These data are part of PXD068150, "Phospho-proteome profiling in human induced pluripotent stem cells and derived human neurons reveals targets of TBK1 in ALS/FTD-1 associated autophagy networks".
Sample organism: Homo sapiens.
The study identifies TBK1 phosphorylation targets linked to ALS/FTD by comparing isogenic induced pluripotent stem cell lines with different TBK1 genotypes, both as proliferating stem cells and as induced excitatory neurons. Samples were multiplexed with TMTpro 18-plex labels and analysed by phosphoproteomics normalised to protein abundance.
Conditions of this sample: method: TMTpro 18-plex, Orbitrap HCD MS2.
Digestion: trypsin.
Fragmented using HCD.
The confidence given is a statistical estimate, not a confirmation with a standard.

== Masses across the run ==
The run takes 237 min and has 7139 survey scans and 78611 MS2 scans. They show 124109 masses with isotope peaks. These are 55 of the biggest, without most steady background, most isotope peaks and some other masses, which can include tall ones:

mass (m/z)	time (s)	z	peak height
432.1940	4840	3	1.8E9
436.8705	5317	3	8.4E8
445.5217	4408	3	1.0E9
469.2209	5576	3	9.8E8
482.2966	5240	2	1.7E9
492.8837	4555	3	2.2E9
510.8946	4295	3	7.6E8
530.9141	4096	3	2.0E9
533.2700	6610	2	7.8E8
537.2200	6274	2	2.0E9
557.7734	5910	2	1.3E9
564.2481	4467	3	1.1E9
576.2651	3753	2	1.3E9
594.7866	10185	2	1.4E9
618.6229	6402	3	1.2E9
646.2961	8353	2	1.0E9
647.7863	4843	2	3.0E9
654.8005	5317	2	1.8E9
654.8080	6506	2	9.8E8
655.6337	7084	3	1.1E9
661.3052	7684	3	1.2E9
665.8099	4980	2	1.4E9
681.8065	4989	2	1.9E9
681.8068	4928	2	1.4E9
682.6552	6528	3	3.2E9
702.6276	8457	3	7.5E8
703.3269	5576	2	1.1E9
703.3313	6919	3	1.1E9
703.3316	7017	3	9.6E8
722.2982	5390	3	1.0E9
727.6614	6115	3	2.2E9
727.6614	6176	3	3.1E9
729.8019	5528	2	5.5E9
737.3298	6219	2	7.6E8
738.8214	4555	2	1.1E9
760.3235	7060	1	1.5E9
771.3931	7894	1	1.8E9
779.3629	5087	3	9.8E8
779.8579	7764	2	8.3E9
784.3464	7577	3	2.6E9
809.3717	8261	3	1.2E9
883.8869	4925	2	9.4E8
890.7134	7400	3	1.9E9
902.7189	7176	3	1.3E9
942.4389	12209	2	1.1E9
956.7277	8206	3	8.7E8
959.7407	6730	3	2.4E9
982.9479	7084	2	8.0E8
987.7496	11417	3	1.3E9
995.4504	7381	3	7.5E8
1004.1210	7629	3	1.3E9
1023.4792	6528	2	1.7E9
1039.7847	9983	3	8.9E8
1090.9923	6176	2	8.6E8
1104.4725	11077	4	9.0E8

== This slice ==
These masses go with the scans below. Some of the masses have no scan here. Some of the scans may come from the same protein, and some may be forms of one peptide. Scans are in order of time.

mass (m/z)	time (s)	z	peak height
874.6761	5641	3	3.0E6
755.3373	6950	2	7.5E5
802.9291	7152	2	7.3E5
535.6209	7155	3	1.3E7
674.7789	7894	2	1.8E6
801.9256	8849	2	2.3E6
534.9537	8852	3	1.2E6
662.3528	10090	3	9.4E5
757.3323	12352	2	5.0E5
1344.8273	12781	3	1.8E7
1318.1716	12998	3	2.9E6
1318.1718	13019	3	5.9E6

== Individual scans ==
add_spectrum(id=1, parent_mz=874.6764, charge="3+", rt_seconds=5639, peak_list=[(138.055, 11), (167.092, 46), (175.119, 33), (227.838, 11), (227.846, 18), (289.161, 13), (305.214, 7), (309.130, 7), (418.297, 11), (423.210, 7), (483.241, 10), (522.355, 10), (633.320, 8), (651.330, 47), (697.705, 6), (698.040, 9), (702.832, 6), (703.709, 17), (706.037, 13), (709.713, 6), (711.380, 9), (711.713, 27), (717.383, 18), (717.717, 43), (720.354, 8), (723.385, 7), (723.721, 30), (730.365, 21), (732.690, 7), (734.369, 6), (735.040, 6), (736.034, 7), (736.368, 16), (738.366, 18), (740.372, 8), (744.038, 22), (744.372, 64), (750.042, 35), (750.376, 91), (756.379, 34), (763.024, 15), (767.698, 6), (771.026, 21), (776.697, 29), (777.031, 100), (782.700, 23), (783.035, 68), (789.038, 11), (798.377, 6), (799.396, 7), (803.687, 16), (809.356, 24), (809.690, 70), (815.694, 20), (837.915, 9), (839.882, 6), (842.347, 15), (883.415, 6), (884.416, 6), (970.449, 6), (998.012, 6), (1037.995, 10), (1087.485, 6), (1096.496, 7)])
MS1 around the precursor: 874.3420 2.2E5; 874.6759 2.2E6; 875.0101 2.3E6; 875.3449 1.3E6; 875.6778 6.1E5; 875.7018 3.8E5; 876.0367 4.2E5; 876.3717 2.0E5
Best candidate: not identified

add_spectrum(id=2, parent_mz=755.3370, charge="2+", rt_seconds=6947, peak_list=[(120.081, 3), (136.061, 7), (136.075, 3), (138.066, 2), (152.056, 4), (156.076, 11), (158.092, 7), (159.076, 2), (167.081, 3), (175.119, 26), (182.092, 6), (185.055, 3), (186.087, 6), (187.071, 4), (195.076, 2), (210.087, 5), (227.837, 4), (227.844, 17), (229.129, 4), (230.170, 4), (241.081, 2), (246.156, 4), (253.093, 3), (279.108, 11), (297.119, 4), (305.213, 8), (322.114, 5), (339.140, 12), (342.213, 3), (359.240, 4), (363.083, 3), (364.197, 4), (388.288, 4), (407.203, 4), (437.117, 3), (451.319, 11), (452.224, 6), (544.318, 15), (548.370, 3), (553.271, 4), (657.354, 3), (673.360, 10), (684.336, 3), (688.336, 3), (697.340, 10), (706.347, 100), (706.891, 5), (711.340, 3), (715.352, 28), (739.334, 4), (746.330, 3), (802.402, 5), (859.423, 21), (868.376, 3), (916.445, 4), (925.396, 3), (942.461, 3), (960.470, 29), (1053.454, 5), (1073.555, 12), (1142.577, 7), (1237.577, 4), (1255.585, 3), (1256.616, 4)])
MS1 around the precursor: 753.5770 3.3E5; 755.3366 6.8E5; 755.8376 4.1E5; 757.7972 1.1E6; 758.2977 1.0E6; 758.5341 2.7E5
Best candidate: not identified

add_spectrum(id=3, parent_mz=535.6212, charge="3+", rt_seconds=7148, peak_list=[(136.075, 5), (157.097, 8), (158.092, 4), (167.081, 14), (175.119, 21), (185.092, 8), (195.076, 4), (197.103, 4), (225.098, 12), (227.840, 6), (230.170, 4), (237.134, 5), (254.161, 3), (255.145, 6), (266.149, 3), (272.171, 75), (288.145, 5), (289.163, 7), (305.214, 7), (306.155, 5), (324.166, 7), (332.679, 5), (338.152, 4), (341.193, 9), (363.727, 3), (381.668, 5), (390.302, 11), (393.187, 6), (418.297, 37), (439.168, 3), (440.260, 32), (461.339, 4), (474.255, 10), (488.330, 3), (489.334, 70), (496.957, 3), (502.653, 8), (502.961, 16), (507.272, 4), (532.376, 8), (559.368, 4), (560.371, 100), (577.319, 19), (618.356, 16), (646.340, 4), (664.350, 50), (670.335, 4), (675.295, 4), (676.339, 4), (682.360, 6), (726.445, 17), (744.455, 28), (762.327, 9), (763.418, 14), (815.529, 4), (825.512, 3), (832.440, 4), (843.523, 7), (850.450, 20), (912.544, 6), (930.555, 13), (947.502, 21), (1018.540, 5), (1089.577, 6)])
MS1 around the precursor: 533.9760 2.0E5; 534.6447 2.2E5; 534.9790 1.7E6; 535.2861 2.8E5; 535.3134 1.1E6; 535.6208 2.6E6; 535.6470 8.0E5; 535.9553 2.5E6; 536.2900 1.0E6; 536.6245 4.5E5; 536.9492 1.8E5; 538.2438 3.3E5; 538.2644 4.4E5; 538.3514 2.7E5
Best candidate: (tmtpro)-LAAPSVSHVS(ph)PR
Conf.: secure
Other contenders: none close
From: ATR-interacting protein (ATRIP, Q8WXE1)
Labelled peaks: b3 at 560.371; y2 at 272.171; b2 at 489.334; y6-H3PO4 at 664.350; b1 at 418.297; y4-H3PO4 at 440.260; b5 at 744.455; y1 at 175.119; y9-H3PO4 at 947.502; y8-H3PO4 at 850.450; y5-H3PO4 at 577.319; b5-H2O at 726.445; parent-H3PO4³⁺ at 502.961; b10-H3PO4²⁺ at 618.356; internal-PS-H2O at 167.081; y7-H3PO4 at 763.418; b7 at 930.555; internal-SH at 225.098; a1 at 390.302; y9-H3PO4²⁺ at 474.255; y3-H3PO4 at 341.193; y6 at 762.327; internal-PS at 185.092; a3 at 532.376; internal-PS-CO at 157.097; y5-H3PO4²⁺ at 289.163; tag ion at 305.214; internal-VSH at 324.166; b6 at 843.523; b7-H2O at 912.544; y2-NH3 at 255.145; y11-H3PO4 at 1089.577; internal-VSH-H2O at 306.155; internal-HV at 237.134; y6-H3PO4²⁺ at 332.679; y6²⁺ at 381.668; y10-H3PO4 at 1018.540; internal-SH-CO at 197.103; y5²⁺ at 338.152; y5 at 675.295; a2 at 461.339; y1-NH3 at 158.092; a6 at 815.529; y2-H2O at 254.161; b6-H2O at 825.512; y3 at 439.168

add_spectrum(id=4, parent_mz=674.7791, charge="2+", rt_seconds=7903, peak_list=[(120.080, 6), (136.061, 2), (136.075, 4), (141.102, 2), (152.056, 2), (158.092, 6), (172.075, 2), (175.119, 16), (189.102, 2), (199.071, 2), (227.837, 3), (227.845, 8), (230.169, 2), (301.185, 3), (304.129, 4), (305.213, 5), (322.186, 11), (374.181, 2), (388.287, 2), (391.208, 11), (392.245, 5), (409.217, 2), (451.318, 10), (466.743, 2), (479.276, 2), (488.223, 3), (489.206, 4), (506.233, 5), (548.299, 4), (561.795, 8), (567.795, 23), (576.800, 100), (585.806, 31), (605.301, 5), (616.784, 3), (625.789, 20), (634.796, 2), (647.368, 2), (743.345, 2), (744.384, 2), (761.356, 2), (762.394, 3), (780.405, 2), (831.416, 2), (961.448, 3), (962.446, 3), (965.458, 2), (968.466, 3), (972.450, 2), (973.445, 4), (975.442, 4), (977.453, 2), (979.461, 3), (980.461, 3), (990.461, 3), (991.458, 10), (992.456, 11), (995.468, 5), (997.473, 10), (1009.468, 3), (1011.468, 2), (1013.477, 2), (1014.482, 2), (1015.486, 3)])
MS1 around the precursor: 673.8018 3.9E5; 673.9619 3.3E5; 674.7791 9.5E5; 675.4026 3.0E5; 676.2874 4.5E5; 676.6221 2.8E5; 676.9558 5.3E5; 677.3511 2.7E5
Best candidate: (tmtpro)-SSS(ph)VDS(ph)FR
Conf.: probable
Other contenders: none close
From: Centrosomal protein CCDC61 (CCDC61, Q9Y6R9)
Labelled peaks: parent-H3PO4²⁺ at 625.789; y1 at 175.119; y3-H3PO4 at 391.208; y2 at 322.186; imm F at 120.080; y1-NH3 at 158.092; tag ion at 305.213; y4-H3PO4 at 506.233; y5-H3PO4 at 605.301; b1 at 392.245; b3-H3PO4 at 548.299; b5-H3PO4 at 762.394; b4-H3PO4 at 647.368; b2 at 479.276

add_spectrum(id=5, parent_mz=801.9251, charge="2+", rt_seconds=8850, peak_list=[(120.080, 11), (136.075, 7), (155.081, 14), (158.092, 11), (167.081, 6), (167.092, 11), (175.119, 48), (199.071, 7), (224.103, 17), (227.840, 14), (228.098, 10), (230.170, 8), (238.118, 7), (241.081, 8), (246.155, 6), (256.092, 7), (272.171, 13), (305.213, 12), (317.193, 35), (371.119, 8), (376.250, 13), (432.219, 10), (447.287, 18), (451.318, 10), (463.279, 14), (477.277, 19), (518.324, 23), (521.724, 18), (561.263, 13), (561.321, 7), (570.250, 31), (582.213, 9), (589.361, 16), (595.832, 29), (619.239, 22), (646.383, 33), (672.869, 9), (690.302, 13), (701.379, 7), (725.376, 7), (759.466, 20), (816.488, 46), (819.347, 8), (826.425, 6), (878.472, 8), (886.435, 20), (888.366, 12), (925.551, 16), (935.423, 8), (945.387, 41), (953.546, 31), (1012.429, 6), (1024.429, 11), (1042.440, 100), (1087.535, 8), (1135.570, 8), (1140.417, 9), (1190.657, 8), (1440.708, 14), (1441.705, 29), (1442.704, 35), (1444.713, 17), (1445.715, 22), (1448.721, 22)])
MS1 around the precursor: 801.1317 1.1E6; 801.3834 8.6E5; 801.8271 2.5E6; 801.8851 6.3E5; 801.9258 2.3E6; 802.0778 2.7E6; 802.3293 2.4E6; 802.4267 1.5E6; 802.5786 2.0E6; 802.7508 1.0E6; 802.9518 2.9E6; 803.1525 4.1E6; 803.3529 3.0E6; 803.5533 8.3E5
Best candidate: (tmtpro)-YQETFNVIER
Conf.: probable
Other contenders: none close
From: Delta(3,5)-Delta(2,4)-dienoyl-CoA isomerase, mitochondrial (ECH1, Q13011)
Labelled peaks: y1 at 175.119; tag ion at 305.213; imm F at 120.080; y1-NH3 at 158.092; y7 at 878.472; b6 at 1087.535; y9 at 1135.570; imm Y at 136.075; b3 at 725.376; b4 at 826.425

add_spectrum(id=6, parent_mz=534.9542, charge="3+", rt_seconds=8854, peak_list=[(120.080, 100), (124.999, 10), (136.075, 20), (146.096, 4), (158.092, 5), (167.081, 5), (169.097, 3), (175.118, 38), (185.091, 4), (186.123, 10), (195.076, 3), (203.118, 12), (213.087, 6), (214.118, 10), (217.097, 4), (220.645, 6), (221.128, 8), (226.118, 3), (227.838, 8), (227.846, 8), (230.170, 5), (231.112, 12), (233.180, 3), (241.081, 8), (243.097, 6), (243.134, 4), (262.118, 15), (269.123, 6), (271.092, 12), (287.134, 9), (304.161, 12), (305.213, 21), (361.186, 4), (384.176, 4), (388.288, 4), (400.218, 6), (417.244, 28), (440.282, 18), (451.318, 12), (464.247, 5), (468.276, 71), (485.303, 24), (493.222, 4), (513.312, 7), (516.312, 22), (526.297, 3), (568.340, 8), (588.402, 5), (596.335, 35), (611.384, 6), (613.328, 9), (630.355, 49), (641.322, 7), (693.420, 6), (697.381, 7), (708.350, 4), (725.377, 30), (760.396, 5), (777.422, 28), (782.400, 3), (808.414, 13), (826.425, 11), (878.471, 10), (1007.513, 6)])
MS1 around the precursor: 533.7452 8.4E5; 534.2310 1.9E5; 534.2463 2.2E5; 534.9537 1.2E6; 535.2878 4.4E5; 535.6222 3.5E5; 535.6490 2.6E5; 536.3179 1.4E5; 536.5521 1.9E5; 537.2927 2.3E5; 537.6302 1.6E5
The same neutral mass as scan 5, at another charge and at about the same time. Recurring here: that scan's b3, b4, y1 and y7.
Best candidate: (tmtpro)-YQETFNVIER
Conf.: secure
Other contenders: none close
From: Delta(3,5)-Delta(2,4)-dienoyl-CoA isomerase, mitochondrial (ECH1, Q13011)
Labelled peaks: imm F at 120.080; b1 at 468.276; y5 at 630.355; y1 at 175.118; b2 at 596.335; b3 at 725.377; y3 at 417.244; y6 at 777.422; y4 at 516.312; tag ion at 305.213; imm Y at 136.075; a1 at 440.282; internal-FN at 262.118; b4-H2O at 808.414; y2 at 304.161; b4 at 826.425; internal-NV at 214.118; internal-NV-CO at 186.123; y7 at 878.471; y2-NH3 at 287.134; y5-NH3 at 613.328; a2 at 568.340; a3 at 697.381; y3-NH3 at 400.218; y8 at 1007.513; y1-NH3 at 158.092; y6-NH3 at 760.396; b3-NH3 at 708.350; internal-FNV at 361.186; internal-IE at 243.134

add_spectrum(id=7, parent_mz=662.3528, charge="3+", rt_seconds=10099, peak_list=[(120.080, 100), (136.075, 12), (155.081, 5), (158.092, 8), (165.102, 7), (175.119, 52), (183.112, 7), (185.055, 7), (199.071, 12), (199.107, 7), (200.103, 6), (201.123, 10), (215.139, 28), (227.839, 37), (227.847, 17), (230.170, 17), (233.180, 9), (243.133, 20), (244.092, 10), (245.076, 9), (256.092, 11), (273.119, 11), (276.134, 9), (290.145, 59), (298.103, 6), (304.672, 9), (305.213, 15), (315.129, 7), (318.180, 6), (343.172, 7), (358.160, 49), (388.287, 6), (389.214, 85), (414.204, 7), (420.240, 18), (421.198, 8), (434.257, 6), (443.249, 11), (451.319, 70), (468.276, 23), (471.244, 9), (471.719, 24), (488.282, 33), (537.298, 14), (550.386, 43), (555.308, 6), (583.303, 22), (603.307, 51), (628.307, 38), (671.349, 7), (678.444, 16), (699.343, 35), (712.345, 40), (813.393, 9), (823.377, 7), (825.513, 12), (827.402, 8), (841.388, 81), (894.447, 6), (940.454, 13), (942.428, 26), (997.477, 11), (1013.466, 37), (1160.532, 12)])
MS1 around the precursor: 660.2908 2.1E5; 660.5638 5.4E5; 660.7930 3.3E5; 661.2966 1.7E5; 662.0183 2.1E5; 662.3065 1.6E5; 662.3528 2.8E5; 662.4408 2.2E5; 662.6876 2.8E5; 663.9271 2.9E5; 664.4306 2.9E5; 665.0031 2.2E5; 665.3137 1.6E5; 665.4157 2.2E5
Best candidate: (tmtpro)-YC(cam)AQDAFFQVK(tmtpro)
Conf.: secure
Other contenders: none close
From: Delta(3,5)-Delta(2,4)-dienoyl-CoA isomerase, mitochondrial (ECH1, Q13011)
Labelled peaks: imm F at 120.080; y1 at 451.319; y2 at 550.386; b2 at 628.307; b6 at 1013.466; b3 at 699.343; b5 at 942.428; b1 at 468.276; y3 at 678.444; tag ion at 305.213; imm Y at 136.075; y4 at 825.513; b7 at 1160.532; b4 at 827.402; a3 at 671.349; internal-AQD at 315.129

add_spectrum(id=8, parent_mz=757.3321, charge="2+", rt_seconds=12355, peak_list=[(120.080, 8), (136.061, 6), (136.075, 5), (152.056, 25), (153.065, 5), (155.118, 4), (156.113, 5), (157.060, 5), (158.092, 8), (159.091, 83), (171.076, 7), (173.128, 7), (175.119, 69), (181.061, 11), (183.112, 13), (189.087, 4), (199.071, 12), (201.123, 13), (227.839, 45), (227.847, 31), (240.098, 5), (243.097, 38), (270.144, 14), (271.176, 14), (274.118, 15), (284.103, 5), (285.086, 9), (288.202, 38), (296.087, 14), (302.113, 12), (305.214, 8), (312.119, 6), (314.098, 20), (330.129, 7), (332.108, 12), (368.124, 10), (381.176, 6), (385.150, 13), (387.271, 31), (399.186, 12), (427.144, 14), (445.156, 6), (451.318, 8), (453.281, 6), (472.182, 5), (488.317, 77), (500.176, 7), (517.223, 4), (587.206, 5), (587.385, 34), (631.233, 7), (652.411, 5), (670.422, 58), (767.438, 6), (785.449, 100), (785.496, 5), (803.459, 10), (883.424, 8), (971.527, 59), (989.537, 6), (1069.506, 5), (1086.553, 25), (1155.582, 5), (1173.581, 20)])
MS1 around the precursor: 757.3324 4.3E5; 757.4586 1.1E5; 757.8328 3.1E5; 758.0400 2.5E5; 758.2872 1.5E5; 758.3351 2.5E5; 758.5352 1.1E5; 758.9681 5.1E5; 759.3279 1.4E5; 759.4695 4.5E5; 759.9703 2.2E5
Best candidate: (ac)-AESDWDT(ph)VTVLR
Conf.: secure
Other contenders: none close
From: Endothelial differentiation-related factor 1 (EDF1, O60869)
Labelled peaks: y7-H3PO4 at 785.449; imm W at 159.091; y4 at 488.317; y1 at 175.119; y8-H3PO4 at 971.527; y6-H3PO4 at 670.422; y2 at 288.202; b2 at 243.097; y5 at 587.385; y3 at 387.271; y9-H3PO4 at 1086.553; y10-H3PO4 at 1173.581; internal-ESD-H2O at 314.098; internal-DW-CO at 274.118; y2-NH3 at 271.176; b4-H2O at 427.144; internal-VT-H2O at 183.112; internal-VT at 201.123; internal-DW at 302.113; internal-ESD at 332.108; y1-NH3 at 158.092; y7 at 883.424; b3 at 330.129; internal-VT-CO at 173.128; b5 at 631.233; b3-H2O at 312.119; b4 at 445.156; y8 at 1069.506

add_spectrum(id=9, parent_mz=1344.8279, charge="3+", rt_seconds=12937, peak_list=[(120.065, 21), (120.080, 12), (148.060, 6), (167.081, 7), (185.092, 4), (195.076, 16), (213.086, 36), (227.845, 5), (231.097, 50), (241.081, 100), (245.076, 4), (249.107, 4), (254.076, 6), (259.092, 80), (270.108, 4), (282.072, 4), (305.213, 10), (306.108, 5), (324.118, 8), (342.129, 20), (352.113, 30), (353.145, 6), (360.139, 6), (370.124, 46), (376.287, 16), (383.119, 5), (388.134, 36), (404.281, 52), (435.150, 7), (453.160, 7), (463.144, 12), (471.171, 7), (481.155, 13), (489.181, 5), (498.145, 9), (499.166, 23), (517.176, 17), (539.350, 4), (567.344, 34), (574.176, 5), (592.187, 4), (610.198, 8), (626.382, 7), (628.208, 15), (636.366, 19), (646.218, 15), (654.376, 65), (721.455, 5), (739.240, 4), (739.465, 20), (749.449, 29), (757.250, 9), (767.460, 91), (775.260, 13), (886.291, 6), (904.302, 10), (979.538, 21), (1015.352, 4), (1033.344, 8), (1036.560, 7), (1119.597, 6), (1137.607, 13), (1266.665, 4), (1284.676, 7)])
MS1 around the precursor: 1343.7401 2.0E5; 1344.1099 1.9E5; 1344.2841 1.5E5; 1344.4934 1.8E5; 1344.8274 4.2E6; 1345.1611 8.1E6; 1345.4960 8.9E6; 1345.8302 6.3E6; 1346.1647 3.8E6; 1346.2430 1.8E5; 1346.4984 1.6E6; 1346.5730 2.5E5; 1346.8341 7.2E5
Best candidate: (tmtpro)-VYSLPDGTFS(ph)S(ph)DEDEEEEEEEEEEEEEEET
Conf.: probable
Other contenders: none close
From: Eukaryotic translation initiation factor 3 subunit D (EIF3D, O15371)
Labelled peaks: internal-EE-H2O at 241.081; b4 at 767.460; internal-EE at 259.092; b3 at 654.376; b1 at 404.281; y2-H2O at 231.097; internal-EEE-H2O at 370.124; internal-EEE at 388.134; internal-PD at 213.086; b2 at 567.344; b4-H2O at 749.449; b6 at 979.538; y1 at 120.065; a4 at 739.465; b3-H2O at 636.366; internal-EEEE at 517.176; a1 at 376.287; b8 at 1137.607; imm F at 120.080; tag ion at 305.213; a3 at 626.382; b9 at 1284.676; b7 at 1036.560; y3-H2O at 360.139; b8-H2O at 1119.597; y4-H2O at 489.181; y2 at 249.107; internal-PDG at 270.108; internal-DE at 245.076; a2 at 539.350; b9-H2O at 1266.665; internal-PD-CO at 185.092

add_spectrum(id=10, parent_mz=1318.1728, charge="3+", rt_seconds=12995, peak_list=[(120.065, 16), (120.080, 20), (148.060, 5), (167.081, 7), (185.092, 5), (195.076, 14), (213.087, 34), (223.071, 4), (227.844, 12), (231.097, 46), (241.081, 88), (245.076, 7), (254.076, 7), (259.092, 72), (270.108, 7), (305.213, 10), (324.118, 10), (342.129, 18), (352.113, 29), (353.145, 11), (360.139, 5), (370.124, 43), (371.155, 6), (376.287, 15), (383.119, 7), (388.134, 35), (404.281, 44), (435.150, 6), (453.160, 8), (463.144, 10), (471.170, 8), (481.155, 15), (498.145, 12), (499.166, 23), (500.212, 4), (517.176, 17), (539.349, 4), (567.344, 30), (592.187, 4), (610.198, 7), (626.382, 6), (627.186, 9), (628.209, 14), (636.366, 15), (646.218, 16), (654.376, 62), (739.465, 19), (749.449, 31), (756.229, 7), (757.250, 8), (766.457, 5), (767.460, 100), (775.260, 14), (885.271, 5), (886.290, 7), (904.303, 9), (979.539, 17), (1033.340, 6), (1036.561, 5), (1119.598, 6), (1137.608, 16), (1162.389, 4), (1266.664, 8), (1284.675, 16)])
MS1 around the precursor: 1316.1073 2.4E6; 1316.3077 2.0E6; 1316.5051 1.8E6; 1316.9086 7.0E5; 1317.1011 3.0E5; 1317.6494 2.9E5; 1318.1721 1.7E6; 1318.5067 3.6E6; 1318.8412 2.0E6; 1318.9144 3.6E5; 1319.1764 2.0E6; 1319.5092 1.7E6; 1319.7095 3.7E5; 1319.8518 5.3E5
Relative to scan 9, the neutral mass is about 79.97 Da lighter. The peaks in common include scan 9's b2, b3, b4, b6, b7, b8, b9 and y1.
Best candidate: (tmtpro)-VYSLPDGTFSS(ph)DEDEEEEEEEEEEEEEEET
Conf.: uncertain
Other contenders: (tmtpro)-VYSLPDGTFS(ph)SDEDEEEEEEEEEEEEEEET (outside chance); (tmtpro)-VYSLPDGTFSSDEDEEEEEEEEEEEEEEET(ph) (outside chance)
The doubt is over which residue is modified.
From: Eukaryotic translation initiation factor 3 subunit D (EIF3D, O15371)
Labelled peaks under the best match: b4 at 767.460; internal-EE-H2O at 241.081; internal-EE at 259.092; b3 at 654.376; y2-H2O at 231.097; b1 at 404.281; internal-EEE-H2O at 370.124; internal-EEE at 388.134; internal-PD at 213.087; b4-H2O at 749.449; b2 at 567.344; imm F at 120.080; a4 at 739.465; internal-EEEE at 517.176; b6 at 979.539; y1 at 120.065; b9 at 1284.675; b8 at 1137.608; b3-H2O at 636.366; a1 at 376.287; tag ion at 305.213; b9-H2O at 1266.664; internal-DE at 245.076; internal-PDG at 270.108; internal-PDGT at 371.155; b8-H2O at 1119.598; a3 at 626.382; y3-H2O at 360.139; b7 at 1036.561; internal-PD-CO at 185.092; a2 at 539.349

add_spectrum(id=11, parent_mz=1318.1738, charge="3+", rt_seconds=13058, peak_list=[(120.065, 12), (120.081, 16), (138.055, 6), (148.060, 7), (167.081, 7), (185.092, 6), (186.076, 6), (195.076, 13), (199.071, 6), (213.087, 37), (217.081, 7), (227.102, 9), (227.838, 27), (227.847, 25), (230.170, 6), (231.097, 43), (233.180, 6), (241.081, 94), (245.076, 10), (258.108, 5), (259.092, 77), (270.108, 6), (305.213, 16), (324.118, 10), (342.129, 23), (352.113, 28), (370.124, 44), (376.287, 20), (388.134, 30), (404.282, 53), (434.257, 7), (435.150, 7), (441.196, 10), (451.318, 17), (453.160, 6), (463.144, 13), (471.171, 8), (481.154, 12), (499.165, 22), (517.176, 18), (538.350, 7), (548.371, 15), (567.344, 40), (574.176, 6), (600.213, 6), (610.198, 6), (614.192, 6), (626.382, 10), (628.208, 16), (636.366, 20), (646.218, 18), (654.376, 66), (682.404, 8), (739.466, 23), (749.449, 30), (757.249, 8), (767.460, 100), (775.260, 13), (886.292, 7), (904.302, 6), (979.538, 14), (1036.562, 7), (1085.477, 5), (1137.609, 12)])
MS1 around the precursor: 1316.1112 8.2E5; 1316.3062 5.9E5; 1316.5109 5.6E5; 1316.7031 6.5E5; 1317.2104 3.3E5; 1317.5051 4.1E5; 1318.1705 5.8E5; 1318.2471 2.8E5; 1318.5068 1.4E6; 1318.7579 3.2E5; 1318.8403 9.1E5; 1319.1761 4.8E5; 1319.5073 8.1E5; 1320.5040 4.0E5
Best candidate: (tmtpro)-VYSLPDGTFS(ph)SDEDEEEEEEEEEEEEEEET
Conf.: uncertain
Other contenders: (tmtpro)-VYSLPDGTFSSDEDEEEEEEEEEEEEEEET(ph) (outside chance); (tmtpro)-VYSLPDGTFSS(ph)DEDEEEEEEEEEEEEEEET (outside chance)
The doubt is over which residue is modified.
From: Eukaryotic translation initiation factor 3 subunit D (EIF3D, O15371)
Labelled peaks under the best match: b4 at 767.460; b3 at 654.376; b1 at 404.282; internal-EEE-H2O at 370.124; y2-H2O at 231.097; b2 at 567.344; internal-EEE at 388.134; b4-H2O at 749.449; a4 at 739.466; b3-H2O at 636.366; a1 at 376.287; internal-EEEE at 517.176; imm F at 120.081; tag ion at 305.213; b6 at 979.538; b8 at 1137.609; y1 at 120.065; a3 at 626.382; b7 at 1036.562; internal-PDG at 270.108

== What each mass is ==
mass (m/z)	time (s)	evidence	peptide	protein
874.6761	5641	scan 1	no label	-
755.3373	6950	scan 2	no label	-
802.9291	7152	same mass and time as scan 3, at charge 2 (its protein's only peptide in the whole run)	(tmtpro)-LAAPSVSHVS(ph)PR	ATRIP (rests on one peptide)
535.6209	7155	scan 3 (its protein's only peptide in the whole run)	(tmtpro)-LAAPSVSHVS(ph)PR	ATRIP (rests on one peptide)
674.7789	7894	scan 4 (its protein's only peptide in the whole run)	(tmtpro)-SSS(ph)VDS(ph)FR	CCDC61 (rests on one peptide)
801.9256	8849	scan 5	(tmtpro)-YQETFNVIER	ECH1
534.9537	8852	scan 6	(tmtpro)-YQETFNVIER	ECH1
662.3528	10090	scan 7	(tmtpro)-YC(cam)AQDAFFQVK(tmtpro)	ECH1
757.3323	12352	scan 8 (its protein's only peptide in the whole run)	(ac)-AESDWDT(ph)VTVLR	EDF1 (rests on one peptide)
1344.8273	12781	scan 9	(tmtpro)-VYSLPDGTFS(ph)S(ph)DEDEEEEEEEEEEEEEEET	EIF3D
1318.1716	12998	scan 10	(tmtpro)-VYSLPDGTFSS(ph)DEDEEEEEEEEEEEEEEET (site uncertain)	EIF3D
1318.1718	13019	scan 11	(tmtpro)-VYSLPDGTFS(ph)SDEDEEEEEEEEEEEEEEET (site uncertain)	EIF3D

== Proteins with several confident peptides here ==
- Scans 5, 6 and 7: 2 peptides of Delta(3,5)-Delta(2,4)-dienoyl-CoA isomerase, mitochondrial (ECH1, Q13011). These scans cover residues 149-158 and 186-196 of its 328 residues.